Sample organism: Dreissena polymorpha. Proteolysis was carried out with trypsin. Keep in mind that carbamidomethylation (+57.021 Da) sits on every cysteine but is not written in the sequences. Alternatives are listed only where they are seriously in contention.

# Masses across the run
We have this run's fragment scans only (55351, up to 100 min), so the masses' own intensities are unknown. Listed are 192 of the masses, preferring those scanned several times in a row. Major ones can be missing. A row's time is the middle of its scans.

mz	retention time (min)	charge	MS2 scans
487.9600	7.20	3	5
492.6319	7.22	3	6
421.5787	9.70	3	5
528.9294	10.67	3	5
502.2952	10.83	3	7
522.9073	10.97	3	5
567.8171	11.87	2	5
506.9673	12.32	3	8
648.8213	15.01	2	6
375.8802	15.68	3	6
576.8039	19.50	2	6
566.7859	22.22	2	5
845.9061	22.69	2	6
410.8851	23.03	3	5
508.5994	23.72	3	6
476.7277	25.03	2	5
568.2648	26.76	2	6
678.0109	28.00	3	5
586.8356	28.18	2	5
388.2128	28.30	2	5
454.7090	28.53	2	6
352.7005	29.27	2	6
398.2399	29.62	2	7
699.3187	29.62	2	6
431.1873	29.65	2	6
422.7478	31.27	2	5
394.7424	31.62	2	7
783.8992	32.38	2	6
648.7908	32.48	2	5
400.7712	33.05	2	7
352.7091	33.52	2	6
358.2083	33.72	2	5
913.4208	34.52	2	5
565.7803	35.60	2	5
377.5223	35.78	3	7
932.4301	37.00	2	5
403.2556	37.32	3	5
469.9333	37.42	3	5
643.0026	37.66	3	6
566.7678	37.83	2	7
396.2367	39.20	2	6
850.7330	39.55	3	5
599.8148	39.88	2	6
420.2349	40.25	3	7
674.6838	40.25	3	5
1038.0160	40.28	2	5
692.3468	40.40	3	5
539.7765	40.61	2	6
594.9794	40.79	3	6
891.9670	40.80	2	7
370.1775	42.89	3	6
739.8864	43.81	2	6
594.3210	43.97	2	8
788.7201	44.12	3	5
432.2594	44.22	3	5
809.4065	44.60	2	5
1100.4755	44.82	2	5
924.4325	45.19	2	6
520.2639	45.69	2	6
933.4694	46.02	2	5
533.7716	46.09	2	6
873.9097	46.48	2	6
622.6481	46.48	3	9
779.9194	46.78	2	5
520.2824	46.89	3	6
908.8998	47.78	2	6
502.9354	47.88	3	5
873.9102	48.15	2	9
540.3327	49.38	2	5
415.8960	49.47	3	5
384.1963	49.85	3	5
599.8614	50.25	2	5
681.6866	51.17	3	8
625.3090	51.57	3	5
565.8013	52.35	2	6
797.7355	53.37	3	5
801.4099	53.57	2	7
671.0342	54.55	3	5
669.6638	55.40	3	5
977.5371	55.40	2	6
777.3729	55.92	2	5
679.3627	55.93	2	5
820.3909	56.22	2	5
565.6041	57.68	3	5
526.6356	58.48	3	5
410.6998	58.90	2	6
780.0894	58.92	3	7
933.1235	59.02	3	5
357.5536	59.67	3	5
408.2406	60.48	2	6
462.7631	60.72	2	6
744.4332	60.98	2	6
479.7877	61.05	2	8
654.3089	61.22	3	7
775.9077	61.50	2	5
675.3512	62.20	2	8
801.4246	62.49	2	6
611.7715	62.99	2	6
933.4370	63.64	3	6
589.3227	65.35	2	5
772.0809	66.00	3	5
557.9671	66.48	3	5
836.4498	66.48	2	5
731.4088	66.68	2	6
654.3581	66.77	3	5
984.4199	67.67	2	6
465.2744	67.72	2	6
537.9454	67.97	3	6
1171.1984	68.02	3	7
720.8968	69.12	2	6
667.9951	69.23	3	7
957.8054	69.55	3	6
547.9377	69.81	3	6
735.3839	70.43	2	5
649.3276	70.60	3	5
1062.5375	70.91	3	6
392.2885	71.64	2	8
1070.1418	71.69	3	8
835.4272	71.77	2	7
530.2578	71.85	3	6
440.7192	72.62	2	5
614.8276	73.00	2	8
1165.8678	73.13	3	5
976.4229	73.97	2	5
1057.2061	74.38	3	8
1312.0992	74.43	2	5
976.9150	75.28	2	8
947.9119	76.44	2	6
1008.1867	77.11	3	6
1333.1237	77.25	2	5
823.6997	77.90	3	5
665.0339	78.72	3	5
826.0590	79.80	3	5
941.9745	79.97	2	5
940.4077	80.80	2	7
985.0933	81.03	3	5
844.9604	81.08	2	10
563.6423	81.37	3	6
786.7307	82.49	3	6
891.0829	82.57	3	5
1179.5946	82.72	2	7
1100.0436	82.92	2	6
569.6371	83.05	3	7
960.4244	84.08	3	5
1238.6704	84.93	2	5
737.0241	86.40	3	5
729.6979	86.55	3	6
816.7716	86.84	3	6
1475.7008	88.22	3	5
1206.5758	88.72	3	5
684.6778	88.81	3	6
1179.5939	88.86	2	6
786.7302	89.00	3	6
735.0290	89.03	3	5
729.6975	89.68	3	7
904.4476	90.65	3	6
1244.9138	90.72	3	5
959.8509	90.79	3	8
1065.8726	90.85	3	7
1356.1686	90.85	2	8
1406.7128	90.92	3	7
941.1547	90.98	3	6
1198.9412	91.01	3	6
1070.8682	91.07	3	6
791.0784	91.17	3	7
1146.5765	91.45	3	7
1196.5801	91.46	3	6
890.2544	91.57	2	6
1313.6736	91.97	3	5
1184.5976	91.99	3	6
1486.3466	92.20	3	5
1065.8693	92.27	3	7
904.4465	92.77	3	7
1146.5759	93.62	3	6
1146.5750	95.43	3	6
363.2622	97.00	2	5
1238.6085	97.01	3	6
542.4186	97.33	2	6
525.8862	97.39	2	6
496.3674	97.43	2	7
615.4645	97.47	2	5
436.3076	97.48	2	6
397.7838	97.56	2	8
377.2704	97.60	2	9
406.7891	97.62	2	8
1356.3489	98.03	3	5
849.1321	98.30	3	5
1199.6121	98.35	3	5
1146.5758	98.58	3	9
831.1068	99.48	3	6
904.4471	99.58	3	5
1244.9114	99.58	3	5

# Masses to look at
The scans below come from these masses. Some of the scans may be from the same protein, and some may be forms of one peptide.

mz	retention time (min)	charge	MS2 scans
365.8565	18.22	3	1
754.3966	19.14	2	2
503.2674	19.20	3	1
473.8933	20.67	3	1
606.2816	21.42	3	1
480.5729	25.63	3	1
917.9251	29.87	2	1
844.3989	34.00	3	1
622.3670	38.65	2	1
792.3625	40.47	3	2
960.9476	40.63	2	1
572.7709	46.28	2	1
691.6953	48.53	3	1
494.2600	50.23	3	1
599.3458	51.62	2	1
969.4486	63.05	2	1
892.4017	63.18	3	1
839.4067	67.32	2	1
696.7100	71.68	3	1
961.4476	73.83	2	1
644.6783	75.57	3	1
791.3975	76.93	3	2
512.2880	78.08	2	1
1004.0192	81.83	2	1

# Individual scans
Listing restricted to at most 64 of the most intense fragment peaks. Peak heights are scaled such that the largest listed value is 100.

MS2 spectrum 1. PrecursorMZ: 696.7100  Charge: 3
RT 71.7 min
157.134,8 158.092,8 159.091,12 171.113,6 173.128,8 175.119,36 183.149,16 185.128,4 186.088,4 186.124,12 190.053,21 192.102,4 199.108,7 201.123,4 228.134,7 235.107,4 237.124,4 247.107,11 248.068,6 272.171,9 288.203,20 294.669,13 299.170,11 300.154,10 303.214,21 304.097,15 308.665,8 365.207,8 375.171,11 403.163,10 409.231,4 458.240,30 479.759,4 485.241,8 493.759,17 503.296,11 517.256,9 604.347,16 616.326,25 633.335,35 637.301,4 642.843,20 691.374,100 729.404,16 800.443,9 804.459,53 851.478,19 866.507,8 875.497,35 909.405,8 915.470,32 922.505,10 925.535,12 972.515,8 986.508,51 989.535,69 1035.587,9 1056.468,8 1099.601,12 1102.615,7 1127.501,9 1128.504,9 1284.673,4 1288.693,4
Marked peaks:
internal-LA-CO	157.134
y1-NH3	158.092
internal-IS-CO	173.128
y1	175.119
internal-LA	185.128
internal-NA	186.088
internal-IS	201.123
internal-LN	228.134
internal-ALN	299.170
b5-NH3++	300.154
y2	303.214
b5++	308.665
b6++	365.207
b8++	458.240
b9-NH3++	485.241
b9++	493.759
y4	503.296
b4	517.256
y5	604.347
b5	616.326
b12++	642.843
y6	691.374
b6	729.404
b7	800.443
y7	804.459
b8-CH4SO	851.478
y8	875.497
b8	915.470
b9-CH4SO	922.505
y9-NH3	972.515
b9	986.508
y9	989.535
b10	1099.601
y10	1102.615
b12	1284.673
y12	1288.693
Candidate: VRM[+15.9949]NVLADALNAISTAEKR
Match probability: 99%
Lower-ranked matches: n/a

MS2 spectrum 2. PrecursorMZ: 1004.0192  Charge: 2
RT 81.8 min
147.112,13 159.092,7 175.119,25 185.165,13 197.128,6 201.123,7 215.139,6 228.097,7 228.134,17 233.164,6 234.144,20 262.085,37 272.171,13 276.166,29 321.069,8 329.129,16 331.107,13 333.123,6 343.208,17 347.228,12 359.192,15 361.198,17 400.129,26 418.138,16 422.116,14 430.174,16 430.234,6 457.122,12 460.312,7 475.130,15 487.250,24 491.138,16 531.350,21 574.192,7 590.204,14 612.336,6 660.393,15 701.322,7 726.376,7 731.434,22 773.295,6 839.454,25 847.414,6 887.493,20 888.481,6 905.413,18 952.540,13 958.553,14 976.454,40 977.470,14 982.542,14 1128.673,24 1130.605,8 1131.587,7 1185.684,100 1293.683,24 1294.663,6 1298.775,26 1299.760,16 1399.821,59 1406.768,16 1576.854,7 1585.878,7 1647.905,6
Marked peaks:
y1	147.112
internal-IGG	228.134
y2	234.144
b2	262.085
y3	347.228
b3	422.116
y4	460.312
b4-H2O	491.138
y5	531.350
b5-H2O	590.204
y6	660.393
y7	731.434
y9	958.553
y12	1185.684
y13	1298.775
y14	1399.821
Candidate: TCCSVTIGGINIAEALISK
Match probability: 99%
Lower-ranked matches: n/a

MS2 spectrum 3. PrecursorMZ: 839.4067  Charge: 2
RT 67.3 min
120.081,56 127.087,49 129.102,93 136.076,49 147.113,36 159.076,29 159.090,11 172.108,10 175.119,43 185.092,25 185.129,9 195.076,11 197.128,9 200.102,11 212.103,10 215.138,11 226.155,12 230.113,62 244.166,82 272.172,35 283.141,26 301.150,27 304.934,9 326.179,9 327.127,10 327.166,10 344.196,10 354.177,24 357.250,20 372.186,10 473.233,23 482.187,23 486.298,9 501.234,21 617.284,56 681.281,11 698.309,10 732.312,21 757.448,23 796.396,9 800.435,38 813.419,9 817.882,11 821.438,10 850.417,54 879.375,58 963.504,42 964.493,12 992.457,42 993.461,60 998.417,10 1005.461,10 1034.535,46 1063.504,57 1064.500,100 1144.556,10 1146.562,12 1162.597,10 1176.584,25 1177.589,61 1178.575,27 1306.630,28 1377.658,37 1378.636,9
Marked peaks:
y1-H2O	129.102
y1	147.113
a3	344.196
b3-H2O	354.177
b3	372.186
a4	473.233
b4	501.234
b7-NH3	796.396
b7	813.419
y9	993.461
y10	1064.500
y11	1177.589
y12	1306.630
Candidate: EKNELAQMANDLSSK
Match probability: 75%
Lower-ranked matches: n/a

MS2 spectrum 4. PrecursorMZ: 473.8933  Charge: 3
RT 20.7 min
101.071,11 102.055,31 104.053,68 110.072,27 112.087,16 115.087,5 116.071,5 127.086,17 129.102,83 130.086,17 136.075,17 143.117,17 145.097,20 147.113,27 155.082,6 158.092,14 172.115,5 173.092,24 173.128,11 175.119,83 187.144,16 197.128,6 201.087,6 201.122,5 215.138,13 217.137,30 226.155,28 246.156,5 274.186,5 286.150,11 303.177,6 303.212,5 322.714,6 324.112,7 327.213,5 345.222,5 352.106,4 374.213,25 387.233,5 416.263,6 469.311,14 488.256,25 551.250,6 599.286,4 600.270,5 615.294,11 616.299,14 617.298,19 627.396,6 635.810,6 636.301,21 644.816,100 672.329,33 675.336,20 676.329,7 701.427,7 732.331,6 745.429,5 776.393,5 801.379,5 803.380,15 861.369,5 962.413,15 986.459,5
Marked peaks:
Q immonium	101.071
E immonium	102.055
M immonium	104.053
R-NH3 immonium	112.087
y1-NH3	158.092
y1	175.119
y2-NH3	286.150
y2	303.177
internal-GLR	327.213
y3	374.213
y4	488.256
y9-NH3++	551.250
y5-H2O	599.286
y5-NH3	600.270
y10++	616.299
y5	617.298
y11-H2O++	635.810
y11-NH3++	636.301
y11++	644.816
y6	732.331
b7	803.380
y7	861.369
y8	962.413
Candidate: MGLRTEDENAQR
Match probability: 99%
Lower-ranked matches: n/a

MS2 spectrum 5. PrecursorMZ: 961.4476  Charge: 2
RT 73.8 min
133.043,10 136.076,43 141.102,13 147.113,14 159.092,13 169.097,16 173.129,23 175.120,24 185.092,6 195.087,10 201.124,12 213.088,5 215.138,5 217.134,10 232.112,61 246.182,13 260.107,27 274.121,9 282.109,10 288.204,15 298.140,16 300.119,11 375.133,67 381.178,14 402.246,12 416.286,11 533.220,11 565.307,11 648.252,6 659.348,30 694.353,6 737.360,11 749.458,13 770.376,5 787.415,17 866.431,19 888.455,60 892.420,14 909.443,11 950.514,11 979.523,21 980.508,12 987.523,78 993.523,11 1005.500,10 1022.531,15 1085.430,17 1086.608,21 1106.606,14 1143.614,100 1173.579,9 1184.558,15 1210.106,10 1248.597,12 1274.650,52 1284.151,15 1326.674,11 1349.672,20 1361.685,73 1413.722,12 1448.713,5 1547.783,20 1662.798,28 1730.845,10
Marked peaks:
a1	133.043
W immonium	159.092
internal-VT-CO	173.129
y1	175.120
internal-VT	201.124
a2	232.112
b2	260.107
internal-WS	274.121
y2	288.204
b3	375.133
y3	402.246
b5	648.252
y6	659.348
y7-NH3	770.376
y7	787.415
y8	888.455
y9	987.523
y11	1143.614
y12	1274.650
y13	1361.685
y14	1547.783
y15	1662.798
Candidate: CVDWSMGVVTQGAENLR
Match probability: 99%
Lower-ranked matches: n/a

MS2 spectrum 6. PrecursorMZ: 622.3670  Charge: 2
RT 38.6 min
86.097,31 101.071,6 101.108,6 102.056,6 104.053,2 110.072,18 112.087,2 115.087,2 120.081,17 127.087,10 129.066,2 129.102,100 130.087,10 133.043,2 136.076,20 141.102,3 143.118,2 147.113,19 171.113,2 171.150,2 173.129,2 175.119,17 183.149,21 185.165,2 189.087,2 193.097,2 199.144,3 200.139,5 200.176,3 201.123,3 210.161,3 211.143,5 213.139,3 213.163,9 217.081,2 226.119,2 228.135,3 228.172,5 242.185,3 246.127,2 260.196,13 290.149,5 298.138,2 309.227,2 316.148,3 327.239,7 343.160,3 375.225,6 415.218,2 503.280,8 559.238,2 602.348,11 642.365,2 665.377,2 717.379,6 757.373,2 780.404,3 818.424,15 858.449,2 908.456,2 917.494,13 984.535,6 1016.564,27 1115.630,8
Marked peaks:
L/I immonium	86.097
a1	101.108
y1-H2O	129.102
y1-NH3	130.087
y1	147.113
a2	200.176
b2-H2O	210.161
b2-NH3	211.143
internal-VGA	228.135
b2	228.172
y2-H2O	242.185
y2	260.196
internal-VTD-H2O	298.138
b3-H2O	309.227
internal-VTD	316.148
b3	327.239
internal-DVGA	343.160
y3	375.225
internal-VVTD	415.218
y5	503.280
y6	602.348
y7	717.379
y8	818.424
y9	917.494
b10	984.535
y10	1016.564
y11	1115.630
Candidate: KVVVTDVGADLK
Match probability: 99%
Lower-ranked matches: n/a

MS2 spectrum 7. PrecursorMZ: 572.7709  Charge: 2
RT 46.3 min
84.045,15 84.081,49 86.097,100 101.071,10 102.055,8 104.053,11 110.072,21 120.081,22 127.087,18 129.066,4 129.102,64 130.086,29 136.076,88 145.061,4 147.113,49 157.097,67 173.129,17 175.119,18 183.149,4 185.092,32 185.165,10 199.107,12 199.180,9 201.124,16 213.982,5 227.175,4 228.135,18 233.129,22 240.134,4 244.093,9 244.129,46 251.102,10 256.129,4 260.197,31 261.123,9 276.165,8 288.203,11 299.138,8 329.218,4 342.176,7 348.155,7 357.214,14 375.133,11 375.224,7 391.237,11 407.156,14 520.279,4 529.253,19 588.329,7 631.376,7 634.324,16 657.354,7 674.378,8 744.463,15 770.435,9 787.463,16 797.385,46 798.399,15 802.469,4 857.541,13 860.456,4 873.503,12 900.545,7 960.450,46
Marked peaks:
E-H2O immonium	84.045
K-NH3 immonium	84.081
L/I immonium	86.097
E immonium	102.055
M immonium	104.053
y1-H2O	129.102
y1-NH3	130.086
Y immonium	136.076
y1	147.113
a2	157.097
b2	185.092
internal-PY-CO	233.129
internal-NE	244.093
y2	260.197
internal-PY	261.123
b3	348.155
internal-NEM	375.133
y3	391.237
internal-YNE	407.156
y4	520.279
y8++	529.253
y5	634.324
y6	797.385
y7	960.450
Candidate: SPYYNEMLK
Match probability: 99%
Lower-ranked matches: n/a

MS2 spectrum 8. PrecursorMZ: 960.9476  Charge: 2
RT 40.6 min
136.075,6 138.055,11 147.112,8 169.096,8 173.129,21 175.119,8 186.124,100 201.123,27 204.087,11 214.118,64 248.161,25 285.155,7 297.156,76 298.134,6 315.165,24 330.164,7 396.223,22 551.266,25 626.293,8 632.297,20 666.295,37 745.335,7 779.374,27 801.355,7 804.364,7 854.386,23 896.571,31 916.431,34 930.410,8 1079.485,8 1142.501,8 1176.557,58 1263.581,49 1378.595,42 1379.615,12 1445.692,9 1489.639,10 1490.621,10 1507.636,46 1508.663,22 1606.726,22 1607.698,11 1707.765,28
Marked peaks:
Y immonium	136.075
y1	147.112
internal-VT-CO	173.129
a2	186.124
internal-VT	201.123
b2	214.118
y2	248.161
b3-H2O	297.156
b3-NH3	298.134
b3	315.165
internal-TVE	330.164
b4-H2O	396.223
y5	551.266
internal-PYHID	626.293
y11++	632.297
y6	666.295
b7	745.335
y7	779.374
y15++	854.386
y8	916.431
y9	1079.485
b10	1142.501
y10	1176.557
y11	1263.581
y12	1378.595
y13-H2O	1489.639
y13-NH3	1490.621
y13	1507.636
y14	1606.726
y15	1707.765
Candidate: NVTVEDSPYHIDSSETK
Match probability: 99%
Lower-ranked matches: n/a

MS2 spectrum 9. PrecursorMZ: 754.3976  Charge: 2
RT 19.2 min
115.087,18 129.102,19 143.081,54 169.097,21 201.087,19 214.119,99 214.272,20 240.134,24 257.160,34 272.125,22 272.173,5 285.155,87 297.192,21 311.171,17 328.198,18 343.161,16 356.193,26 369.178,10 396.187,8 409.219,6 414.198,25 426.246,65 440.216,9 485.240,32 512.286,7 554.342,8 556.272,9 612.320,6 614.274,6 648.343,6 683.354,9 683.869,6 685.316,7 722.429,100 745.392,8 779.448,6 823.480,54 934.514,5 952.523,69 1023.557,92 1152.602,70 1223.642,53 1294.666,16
Marked peaks:
a2	115.087
b2	143.081
internal-PA	169.097
internal-AE	201.087
b3	214.119
a4	257.160
internal-AAE	272.125
y2	272.173
b4	285.155
internal-PAK	297.192
a5	328.198
internal-AAAE	343.161
b5	356.193
y4-NH3	409.219
y4	426.246
b6	485.240
y10++	512.286
y5	554.342
b7	556.272
y12++	612.320
y14++	683.354
b8	685.316
y7	722.429
prec-H2O++	745.392
y8	823.480
y9-H2O	934.514
y9	952.523
y10	1023.557
y11	1152.602
y12	1223.642
y13	1294.666
Candidate: AAAAAEAETPAKPGPR
Match probability: 99%
Lower-ranked matches: n/a

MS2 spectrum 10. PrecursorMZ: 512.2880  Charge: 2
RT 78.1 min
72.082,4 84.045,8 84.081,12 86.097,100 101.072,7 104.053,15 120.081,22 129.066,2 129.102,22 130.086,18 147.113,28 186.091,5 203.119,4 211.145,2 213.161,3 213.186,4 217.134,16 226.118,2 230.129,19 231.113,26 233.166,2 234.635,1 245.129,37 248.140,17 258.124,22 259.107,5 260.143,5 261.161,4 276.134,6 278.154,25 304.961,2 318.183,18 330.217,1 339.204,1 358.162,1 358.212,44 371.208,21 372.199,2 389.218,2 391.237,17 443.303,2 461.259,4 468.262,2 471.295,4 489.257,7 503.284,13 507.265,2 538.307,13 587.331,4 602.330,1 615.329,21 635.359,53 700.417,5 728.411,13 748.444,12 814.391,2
Marked peaks:
Q-NH3 immonium	84.045
K-NH3 immonium	84.081
L/I immonium	86.097
a1	101.072
M immonium	104.053
F immonium	120.081
y1-H2O	129.102
y1-NH3	130.086
y1	147.113
internal-LP	211.145
internal-PF-CO	217.134
internal-FL-CO	233.166
internal-PF	245.129
a2	248.140
b2-H2O	258.124
b2-NH3	259.107
y2-H2O	260.143
internal-FL	261.161
b2	276.134
y2	278.154
y5++	318.183
internal-FLP	358.212
b3-H2O	371.208
b3	389.218
y3	391.237
b4-H2O	468.262
internal-LPFL	471.295
internal-PFLM	489.257
prec-H2O++	503.284
y4	538.307
b5-H2O	615.329
y5	635.359
b6-H2O	728.411
y6	748.444
Candidate: QFLPFLMK
Match probability: 99%
Lower-ranked matches: n/a

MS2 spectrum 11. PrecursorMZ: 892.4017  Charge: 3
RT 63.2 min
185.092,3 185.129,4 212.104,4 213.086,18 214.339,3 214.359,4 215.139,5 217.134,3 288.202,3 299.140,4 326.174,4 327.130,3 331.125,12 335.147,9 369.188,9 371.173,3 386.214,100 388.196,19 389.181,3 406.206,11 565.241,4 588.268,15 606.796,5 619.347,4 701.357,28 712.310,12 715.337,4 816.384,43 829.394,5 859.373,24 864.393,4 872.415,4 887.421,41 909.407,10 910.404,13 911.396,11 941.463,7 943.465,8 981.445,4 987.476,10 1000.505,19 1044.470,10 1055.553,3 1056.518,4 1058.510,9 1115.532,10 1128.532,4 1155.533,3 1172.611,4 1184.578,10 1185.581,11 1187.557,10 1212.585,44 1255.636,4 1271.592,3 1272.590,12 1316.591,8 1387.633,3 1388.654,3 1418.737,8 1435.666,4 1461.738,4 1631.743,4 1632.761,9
Marked peaks:
b3	331.125
y2	335.147
y4	565.241
y5	712.310
b7	715.337
y13++	816.384
y6	859.373
y7	987.476
b10	1044.470
y8	1058.510
y19-H2O++	1128.532
y9	1187.557
y10	1316.591
y11	1387.633
y13	1631.743
Candidate: TNDAGKQEAEPFAEEAKFFTECR
Match probability: 90%
Lower-ranked matches: n/a

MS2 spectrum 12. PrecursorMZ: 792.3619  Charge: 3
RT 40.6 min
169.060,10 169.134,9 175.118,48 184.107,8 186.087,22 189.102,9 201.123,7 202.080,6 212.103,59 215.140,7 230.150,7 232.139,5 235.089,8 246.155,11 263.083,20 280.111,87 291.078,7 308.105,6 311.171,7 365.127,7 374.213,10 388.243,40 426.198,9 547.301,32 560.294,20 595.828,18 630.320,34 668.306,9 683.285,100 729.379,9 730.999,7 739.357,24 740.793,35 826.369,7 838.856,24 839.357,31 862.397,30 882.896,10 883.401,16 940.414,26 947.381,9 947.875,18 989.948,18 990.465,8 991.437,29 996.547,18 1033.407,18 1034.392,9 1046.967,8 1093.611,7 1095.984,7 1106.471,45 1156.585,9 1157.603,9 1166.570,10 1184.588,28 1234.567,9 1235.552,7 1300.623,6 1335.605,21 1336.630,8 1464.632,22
Marked peaks:
b2-NH3	169.060
y1	175.118
b2	186.087
y2	246.155
internal-PNV	311.171
y3	374.213
internal-PNVD	426.198
y4	560.294
y11++	668.306
y7	862.397
y15++	882.896
y15++ M+1	883.401
y16++	940.414
y17++	989.948
y8	991.437
y18++	1046.967
y9	1106.471
y10	1234.567
y11	1335.605
Candidate: ANPNVDNSVETKDEACAWQAR
Match probability: 99%
Lower-ranked matches: n/a

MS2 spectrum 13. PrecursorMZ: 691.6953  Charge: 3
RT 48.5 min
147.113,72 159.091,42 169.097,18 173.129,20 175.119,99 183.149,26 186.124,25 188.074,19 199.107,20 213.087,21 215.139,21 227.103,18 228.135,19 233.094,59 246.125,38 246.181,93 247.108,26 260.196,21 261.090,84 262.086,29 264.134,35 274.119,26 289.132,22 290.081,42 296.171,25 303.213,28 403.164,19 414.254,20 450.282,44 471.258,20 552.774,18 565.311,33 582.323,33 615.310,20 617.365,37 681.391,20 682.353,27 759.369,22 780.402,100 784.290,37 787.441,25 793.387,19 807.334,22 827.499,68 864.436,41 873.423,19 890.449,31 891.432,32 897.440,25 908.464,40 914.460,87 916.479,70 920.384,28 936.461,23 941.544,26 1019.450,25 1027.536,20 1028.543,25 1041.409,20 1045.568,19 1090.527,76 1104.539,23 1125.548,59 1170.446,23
Marked peaks:
y1	147.113
a2	233.094
y2	246.181
b2	261.090
internal-EIC	403.164
y7++	414.254
y4-H2O	471.258
internal-PIKQD	582.323
y5	617.365
internal-PIKQDV	681.391
y7	827.499
b15++	914.460
b7	920.384
y8	941.544
b8	1019.450
Candidate: MEICKEEVLNPIKQDVK
Match probability: 99%
Lower-ranked matches: n/a

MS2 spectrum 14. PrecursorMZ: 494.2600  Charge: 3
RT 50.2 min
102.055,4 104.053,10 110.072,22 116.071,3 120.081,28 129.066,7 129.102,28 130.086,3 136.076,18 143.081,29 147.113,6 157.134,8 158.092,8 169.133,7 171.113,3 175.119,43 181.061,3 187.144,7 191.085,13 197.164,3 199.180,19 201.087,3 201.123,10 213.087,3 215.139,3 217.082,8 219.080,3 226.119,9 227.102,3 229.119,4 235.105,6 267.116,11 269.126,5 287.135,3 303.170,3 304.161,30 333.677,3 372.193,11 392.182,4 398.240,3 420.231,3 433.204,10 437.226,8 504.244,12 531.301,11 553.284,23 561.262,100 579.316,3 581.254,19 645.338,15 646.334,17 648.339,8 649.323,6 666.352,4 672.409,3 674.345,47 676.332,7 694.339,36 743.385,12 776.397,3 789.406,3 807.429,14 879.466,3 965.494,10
Marked peaks:
E immonium	102.055
internal-GA	129.066
Y immonium	136.076
b3-H2O++	143.081
y1-NH3	158.092
internal-LG	171.113
y1	175.119
internal-AE	201.087
internal-DI-CO	201.123
internal-DI	229.119
y2-NH3	287.135
b3	303.170
y2	304.161
internal-YDI	392.182
y3	433.204
y4	504.244
y5	561.262
b5	581.254
y11-NH3++	645.338
y6	674.345
b6-H2O	676.332
b6	694.339
b7-H2O	789.406
b7	807.429
Candidate: SSKYDILLGAEER
Match probability: 99%
Lower-ranked matches: n/a

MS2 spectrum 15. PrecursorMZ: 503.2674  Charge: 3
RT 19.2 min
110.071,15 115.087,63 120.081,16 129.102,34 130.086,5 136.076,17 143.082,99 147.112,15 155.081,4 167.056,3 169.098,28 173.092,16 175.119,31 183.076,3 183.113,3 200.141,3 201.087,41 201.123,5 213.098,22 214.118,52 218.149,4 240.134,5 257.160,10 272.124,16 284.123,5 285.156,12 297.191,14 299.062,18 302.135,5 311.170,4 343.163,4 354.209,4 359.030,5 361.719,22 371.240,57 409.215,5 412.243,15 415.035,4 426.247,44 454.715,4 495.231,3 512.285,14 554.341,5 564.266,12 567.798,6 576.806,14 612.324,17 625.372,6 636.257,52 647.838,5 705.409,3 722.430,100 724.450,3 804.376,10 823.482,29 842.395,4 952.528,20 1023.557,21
The same neutral mass as scan 9, at another charge and at about the same time. Recurring here: scan 9's y4, y5, y7, y8, y9, y10, y10++ and y12++.
Marked peaks:
a2	115.087
b2	143.082
internal-PG	155.081
internal-PA	169.098
internal-AE-CO	173.092
y1	175.119
internal-AE-H2O	183.076
internal-AK	200.141
internal-AE	201.087
b3	214.118
a4	257.160
internal-AAE	272.124
internal-AET-H2O	284.123
b4	285.156
internal-PAK	297.191
internal-AET	302.135
internal-AAAE	343.163
y7++	361.719
y4-NH3	409.215
y8++	412.243
y4	426.247
y10++	512.285
y5	554.341
y11-H2O++	567.798
y11++	576.806
y12++	612.324
y6	625.372
y13++	647.838
y7-NH3	705.409
y7	722.430
y8	823.482
y9	952.528
y10	1023.557
Candidate: AAAAAEAETPAKPGPR
Match probability: 99%
Lower-ranked matches: n/a

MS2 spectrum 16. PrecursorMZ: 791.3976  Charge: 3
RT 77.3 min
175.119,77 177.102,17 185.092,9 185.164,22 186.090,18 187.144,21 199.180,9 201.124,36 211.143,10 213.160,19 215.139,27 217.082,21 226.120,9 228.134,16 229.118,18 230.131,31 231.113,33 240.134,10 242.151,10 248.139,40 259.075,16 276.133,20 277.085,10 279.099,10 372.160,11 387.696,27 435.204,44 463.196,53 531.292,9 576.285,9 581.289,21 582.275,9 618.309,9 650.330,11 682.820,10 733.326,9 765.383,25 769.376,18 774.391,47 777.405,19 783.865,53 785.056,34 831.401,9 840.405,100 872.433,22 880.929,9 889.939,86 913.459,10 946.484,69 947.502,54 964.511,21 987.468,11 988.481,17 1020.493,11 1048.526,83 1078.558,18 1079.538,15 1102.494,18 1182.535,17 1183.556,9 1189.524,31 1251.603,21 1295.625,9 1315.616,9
Marked peaks:
y1	175.119
internal-LV-CO	185.164
internal-LT-CO	187.144
internal-LV	213.160
internal-LT	215.139
a2	248.139
b2	276.133
y6++	387.696
b4-NH3	463.196
y4	531.292
b5-NH3	576.285
y12++	682.820
y13++	733.326
y6	774.391
y14++	783.865
prec-H2O+++	785.056
y15-H2O++	831.401
y15++	840.405
y16-H2O++	880.929
y16++	889.939
y17++	946.484
y19++	1048.526
Candidate: QFGFLVLTTSSGIMDNEEARR selected as M+1
Match probability: 99%
Lower-ranked matches: n/a

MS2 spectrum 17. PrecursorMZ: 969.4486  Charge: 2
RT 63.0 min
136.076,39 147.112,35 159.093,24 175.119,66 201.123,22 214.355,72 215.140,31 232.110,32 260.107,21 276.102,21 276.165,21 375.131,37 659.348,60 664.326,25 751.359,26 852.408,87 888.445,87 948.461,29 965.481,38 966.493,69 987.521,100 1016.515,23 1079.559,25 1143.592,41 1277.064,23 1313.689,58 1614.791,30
Compared with scan 5, the neutral mass is about 16.00 Da heavier. Shared peaks include scan 5's b2, b3, y1, y6, y8, y9 and y11.
Marked peaks:
W immonium	159.093
y1	175.119
internal-VT	201.123
a2	232.110
b2	260.107
b3	375.131
y6	659.348
y8	888.445
y9	987.521
y11	1143.592
y13-CH4SO	1313.689
y15-CH4SO	1614.791
Candidate: CVDWSM[+15.9949]GVVTQGAENLR
Match probability: 90%
Lower-ranked matches: n/a

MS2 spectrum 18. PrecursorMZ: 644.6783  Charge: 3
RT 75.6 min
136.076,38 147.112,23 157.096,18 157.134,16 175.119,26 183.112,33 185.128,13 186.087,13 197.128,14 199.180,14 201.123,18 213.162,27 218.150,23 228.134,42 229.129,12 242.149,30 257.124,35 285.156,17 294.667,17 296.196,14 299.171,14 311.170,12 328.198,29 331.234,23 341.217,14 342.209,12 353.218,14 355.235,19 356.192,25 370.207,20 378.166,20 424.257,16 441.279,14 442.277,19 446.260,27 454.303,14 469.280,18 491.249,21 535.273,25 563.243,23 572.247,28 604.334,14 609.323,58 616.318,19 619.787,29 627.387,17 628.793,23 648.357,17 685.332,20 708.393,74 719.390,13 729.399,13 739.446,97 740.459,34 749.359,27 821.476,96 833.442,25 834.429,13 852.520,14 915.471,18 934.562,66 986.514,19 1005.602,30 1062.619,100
Against scan 1, the neutral mass is about 156.10 Da lighter. Shared peaks include scan 1's b5, b6, b8 and b9. Shifted by that mass: scan 1's y6 to 535.273 (y5 here), y7 to 648.357 (y6 here), y8 to 719.390 (y7 here), y9 to 833.442 (y8 here).
Marked peaks:
y1	147.112
y5	535.273
b5	616.318
y6	648.357
y14++	708.393
y7	719.390
b6	729.399
y8	833.442
b8	915.471
b9	986.514
Candidate: VRM[+15.9949]NVLADALNAISTAEK
Match probability: 90%
Lower-ranked matches: n/a
Apparently also in the isolation window: GAVGALLVYDIAK (2+, m/z 645.38): y2 218.150, b3 228.134, b4 285.156, y3 331.234, b5 356.192, y4 446.260, b6 469.280, y5 609.323, y7 821.476, y8 934.562, y9 1005.602, y10 1062.619

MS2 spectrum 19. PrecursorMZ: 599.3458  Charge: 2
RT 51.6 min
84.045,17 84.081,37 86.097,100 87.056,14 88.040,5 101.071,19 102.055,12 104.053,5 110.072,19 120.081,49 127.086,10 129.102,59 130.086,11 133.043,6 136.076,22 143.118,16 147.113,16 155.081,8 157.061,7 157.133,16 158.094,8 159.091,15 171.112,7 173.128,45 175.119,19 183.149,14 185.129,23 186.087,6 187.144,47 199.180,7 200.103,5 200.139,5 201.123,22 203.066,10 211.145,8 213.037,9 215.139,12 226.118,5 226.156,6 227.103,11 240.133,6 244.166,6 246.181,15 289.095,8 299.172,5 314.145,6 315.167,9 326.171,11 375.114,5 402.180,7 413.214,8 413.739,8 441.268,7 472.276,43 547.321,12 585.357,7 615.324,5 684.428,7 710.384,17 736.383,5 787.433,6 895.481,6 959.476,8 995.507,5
Marked peaks:
E-H2O immonium	84.045
K-NH3 immonium	84.081
L/I immonium	86.097
N immonium	87.056
Q immonium	101.071
E immonium	102.055
y1-H2O	129.102
y1-NH3	130.086
y1	147.113
a2	173.128
b2	201.123
y2	246.181
internal-LNA	299.172
internal-NAQ	314.145
b3	315.167
internal-PEV	326.171
internal-NAQV	413.214
y4	472.276
y10-NH3++	547.321
y5	585.357
y6	684.428
Candidate: SLNAQVIPEVK
Match probability: 99%
Lower-ranked matches: n/a

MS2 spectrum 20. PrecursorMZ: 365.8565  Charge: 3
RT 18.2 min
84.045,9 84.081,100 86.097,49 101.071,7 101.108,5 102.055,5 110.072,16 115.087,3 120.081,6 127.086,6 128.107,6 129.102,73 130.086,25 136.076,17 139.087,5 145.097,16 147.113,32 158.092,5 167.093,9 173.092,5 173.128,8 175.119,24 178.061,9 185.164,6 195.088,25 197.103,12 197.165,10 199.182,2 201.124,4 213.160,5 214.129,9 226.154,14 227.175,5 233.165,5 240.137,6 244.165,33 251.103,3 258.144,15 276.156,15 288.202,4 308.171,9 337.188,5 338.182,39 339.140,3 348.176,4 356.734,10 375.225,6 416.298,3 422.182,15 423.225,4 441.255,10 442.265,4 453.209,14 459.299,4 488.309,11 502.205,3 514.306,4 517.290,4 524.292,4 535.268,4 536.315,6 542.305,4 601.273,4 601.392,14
Marked peaks:
L/I immonium	86.097
Y immonium	136.076
y1-NH3	158.092
y1	175.119
b2-NH3	197.103
b2	214.129
y2	338.182
b4	441.255
y3	453.209
a5	514.306
b5-H2O	524.292
b5	542.305
Candidate: GRLNTTDYR
Match probability: 95%
Lower-ranked matches: n/a

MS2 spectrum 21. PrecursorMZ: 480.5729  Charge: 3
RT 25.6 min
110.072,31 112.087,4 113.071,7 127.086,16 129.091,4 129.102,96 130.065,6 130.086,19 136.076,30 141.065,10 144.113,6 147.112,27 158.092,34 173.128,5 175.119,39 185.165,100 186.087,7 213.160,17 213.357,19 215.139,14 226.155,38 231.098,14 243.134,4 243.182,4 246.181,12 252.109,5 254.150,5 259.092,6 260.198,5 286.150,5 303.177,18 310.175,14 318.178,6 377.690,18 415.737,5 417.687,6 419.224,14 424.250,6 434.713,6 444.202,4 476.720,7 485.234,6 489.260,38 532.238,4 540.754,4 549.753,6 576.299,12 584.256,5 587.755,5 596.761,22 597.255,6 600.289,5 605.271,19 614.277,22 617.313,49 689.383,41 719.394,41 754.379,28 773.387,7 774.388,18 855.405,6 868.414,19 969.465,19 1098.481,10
Marked peaks:
H immonium	110.072
R-NH3 immonium	112.087
y1-NH3	158.092
y1	175.119
a2	185.165
b2	213.160
internal-IE-CO	215.139
internal-ET	231.098
internal-IE	243.134
internal-NH	252.109
internal-EE	259.092
y2-NH3	286.150
y2	303.177
y5++	377.690
y6++	434.713
y7-NH3++	476.720
y7++	485.234
y3	489.260
y8-H2O++	540.754
y8++	549.753
y4-NH3	600.289
y9-H2O++	605.271
y9++	614.277
y4	617.313
y5	754.379
y6	868.414
y7	969.465
Candidate: VIEETNHQWQR
Match probability: 99%
Lower-ranked matches: n/a

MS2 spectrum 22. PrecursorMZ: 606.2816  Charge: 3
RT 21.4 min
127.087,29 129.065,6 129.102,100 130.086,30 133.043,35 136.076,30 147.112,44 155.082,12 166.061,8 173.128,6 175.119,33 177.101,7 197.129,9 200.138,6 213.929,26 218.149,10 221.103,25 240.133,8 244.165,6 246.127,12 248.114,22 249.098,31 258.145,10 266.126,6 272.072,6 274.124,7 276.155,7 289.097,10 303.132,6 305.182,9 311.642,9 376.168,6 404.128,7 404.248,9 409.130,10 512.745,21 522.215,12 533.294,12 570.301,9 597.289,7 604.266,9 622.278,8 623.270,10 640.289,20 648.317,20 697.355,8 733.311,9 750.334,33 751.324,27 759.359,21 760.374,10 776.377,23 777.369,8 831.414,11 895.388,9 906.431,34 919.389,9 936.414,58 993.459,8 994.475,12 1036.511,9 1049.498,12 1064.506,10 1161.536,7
Marked peaks:
y1-H2O	129.102
y1-NH3	130.086
C(cam) immonium	133.043
y1	147.112
internal-CL-CO	246.127
b2-H2O	248.114
b2-NH3	249.098
y2-H2O	258.145
b2	266.126
internal-CL	274.124
y2	276.155
internal-CQ	289.097
b5-H2O++	311.642
b6-NH3++	376.168
y3	404.248
b3-NH3	409.130
b4-NH3	522.215
y4	533.294
b5-H2O	622.278
b5-NH3	623.270
b5	640.289
y5	648.317
b6-H2O	750.334
b6-NH3	751.324
y6-NH3	759.359
y6	776.377
y7-NH3	919.389
y7	936.414
y8	1049.498
Candidate: QHCLTQICQDEKEK
Match probability: 99%
Lower-ranked matches: n/a

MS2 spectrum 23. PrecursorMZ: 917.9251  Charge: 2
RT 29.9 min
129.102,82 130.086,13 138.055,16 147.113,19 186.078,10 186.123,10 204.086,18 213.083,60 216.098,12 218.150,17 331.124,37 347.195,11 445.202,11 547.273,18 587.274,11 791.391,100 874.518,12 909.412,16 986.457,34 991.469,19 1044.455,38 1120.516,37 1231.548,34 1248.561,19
Relative to scan 11, the neutral mass is about 840.35 Da lighter. Shared peaks include that scan's b3 and b10. Shifted by that mass: scan 11's y11 to 547.273 (y5 here), y13 to 791.391 (y7 here).
Marked peaks:
y1-H2O	129.102
y1-NH3	130.086
y1	147.113
internal-GK	186.123
b2	216.098
y2	218.150
b3	331.124
y3	347.195
y5	547.273
b6	587.274
y7	791.391
prec-NH3++	909.412
y9	991.469
b10	1044.455
y10	1120.516
y11-NH3	1231.548
y11	1248.561
Candidate: TNDAGKQEAEPFAEEAK
Match probability: 99%
Lower-ranked matches: n/a

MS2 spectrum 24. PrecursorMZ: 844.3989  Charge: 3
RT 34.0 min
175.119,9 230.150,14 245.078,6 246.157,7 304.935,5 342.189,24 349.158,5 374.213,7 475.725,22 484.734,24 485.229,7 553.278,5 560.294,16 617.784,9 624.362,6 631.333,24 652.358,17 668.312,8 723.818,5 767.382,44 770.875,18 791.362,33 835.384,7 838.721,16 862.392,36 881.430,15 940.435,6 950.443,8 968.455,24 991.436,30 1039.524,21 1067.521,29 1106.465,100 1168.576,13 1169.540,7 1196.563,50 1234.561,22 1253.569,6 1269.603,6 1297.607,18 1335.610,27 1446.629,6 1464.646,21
Against scan 12, the neutral mass is about 156.11 Da heavier. Shared peaks include scan 12's y3, y4, y7, y8, y9, y10, y11 and y11++. Shifted by that mass: scan 12's b2 to 342.189 (b3 here).
Marked peaks:
y1	175.119
internal-TK	230.150
internal-DE	245.078
y2	246.157
b3	342.189
y3	374.213
b9-H2O++	475.725
b9++	484.734
b5	553.278
y4	560.294
y10++	617.784
a6	624.362
y5	631.333
b6	652.358
y11++	668.312
y12-H2O++	723.818
b7	767.382
b14++	770.875
y6	791.362
b15++	835.384
prec-NH3+++	838.721
y7	862.392
b8	881.430
b9-H2O	950.443
b9	968.455
y8	991.436
a10	1039.524
b10	1067.521
y9	1106.465
a11	1168.576
b11	1196.563
y10	1234.561
b12	1297.607
y11	1335.610
y12-H2O	1446.629
y12	1464.646
Candidate: RANPNVDNSVETKDEACAWQAR
Match probability: 99%
Lower-ranked matches: n/a

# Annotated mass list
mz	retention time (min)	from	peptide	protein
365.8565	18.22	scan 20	GRLNTTDYR	Inorganic pyrophosphatase (A0A9D4LPG1)
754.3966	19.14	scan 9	AAAAAEAETPAKPGPR	Staphylococcal nuclease domain-containing protein 1 (A0A9D4CJC2)
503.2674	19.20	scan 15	AAAAAEAETPAKPGPR	Staphylococcal nuclease domain-containing protein 1 (A0A9D4CJC2)
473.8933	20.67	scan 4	MGLRTEDENAQR	Staphylococcal nuclease domain-containing protein 1 (A0A9D4CJC2)
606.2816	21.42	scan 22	QHCLTQICQDEKEK	Mitochondria-eating protein C-terminal domain-containing protein (A0A9D4KNQ1)
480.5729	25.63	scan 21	VIEETNHQWQR	Inorganic pyrophosphatase (A0A9D4LPG1)
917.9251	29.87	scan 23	TNDAGKQEAEPFAEEAK	Staphylococcal nuclease domain-containing protein 1 (A0A9D4CJC2)
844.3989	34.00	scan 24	RANPNVDNSVETKDEACAWQAR	Staphylococcal nuclease domain-containing protein 1 (A0A9D4CJC2)
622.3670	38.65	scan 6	KVVVTDVGADLK	Staphylococcal nuclease domain-containing protein 1 (A0A9D4CJC2)
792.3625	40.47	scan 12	ANPNVDNSVETKDEACAWQAR	Staphylococcal nuclease domain-containing protein 1 (A0A9D4CJC2)
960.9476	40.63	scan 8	NVTVEDSPYHIDSSETK	Inorganic pyrophosphatase (A0A9D4LPG1)
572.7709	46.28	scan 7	SPYYNEMLK	Staphylococcal nuclease domain-containing protein 1 (A0A9D4CJC2)
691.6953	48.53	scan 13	MEICKEEVLNPIKQDVK	Inorganic pyrophosphatase (A0A9D4LPG1)
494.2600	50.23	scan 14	SSKYDILLGAEER	Staphylococcal nuclease domain-containing protein 1 (A0A9D4CJC2)
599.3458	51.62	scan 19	SLNAQVIPEVK	Mitochondria-eating protein C-terminal domain-containing protein (A0A9D4KNQ1)
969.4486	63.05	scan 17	CVDWSM[+15.9949]GVVTQGAENLR	Staphylococcal nuclease domain-containing protein 1 (A0A9D4CJC2)
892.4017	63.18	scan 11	TNDAGKQEAEPFAEEAKFFTECR	Staphylococcal nuclease domain-containing protein 1 (A0A9D4CJC2)
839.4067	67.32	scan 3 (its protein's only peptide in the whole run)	EKNELAQMANDLSSK (uncertain)	C2H2-type domain-containing protein (A0A9D4RM68), if the peptide is right (rests on one peptide)
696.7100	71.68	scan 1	VRM[+15.9949]NVLADALNAISTAEKR	40S ribosomal protein S15a (A0A9D4LNM8)
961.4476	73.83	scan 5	CVDWSMGVVTQGAENLR	Staphylococcal nuclease domain-containing protein 1 (A0A9D4CJC2)
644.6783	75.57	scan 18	VRM[+15.9949]NVLADALNAISTAEK	40S ribosomal protein S15a (A0A9D4LNM8)
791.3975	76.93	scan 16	QFGFLVLTTSSGIMDNEEARR selected as M+1	40S ribosomal protein S15a (A0A9D4LNM8)
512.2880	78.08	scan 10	QFLPFLMK	Staphylococcal nuclease domain-containing protein 1 (A0A9D4CJC2)
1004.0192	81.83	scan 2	TCCSVTIGGINIAEALISK	Staphylococcal nuclease domain-containing protein 1 (A0A9D4CJC2)

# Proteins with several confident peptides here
- Scans 1, 16 and 18: 3 peptides of 40S ribosomal protein S15a (DPMN_024297, A0A9D4LNM8). These scans cover residues 2-20 and 98-118 of its 130 residues.
- Scans 2, 4, 5, 6, 7, 9, 10, 11, 12, 14, 15, 17, 23 and 24: 12 peptides of Staphylococcal nuclease domain-containing protein 1 (DPMN_051193, A0A9D4CJC2). These scans cover residues 50-71, 130-141, 229-251, 292-308, 376-391, 436-454, 470-482, 513-520, 635-643 and 680-691 of its 907 residues.
- Scans 8, 13, 20 and 21: 4 peptides of Inorganic pyrophosphatase (DPMN_024284, A0A9D4LPG1). These scans cover residues 9-17, 59-75, 220-230 and 246-262 of its 292 residues.
- Scans 19 and 22: 2 peptides of Mitochondria-eating protein C-terminal domain-containing protein (DPMN_116821, A0A9D4KNQ1). These scans cover residues 256-266 and 487-500 of its 588 residues.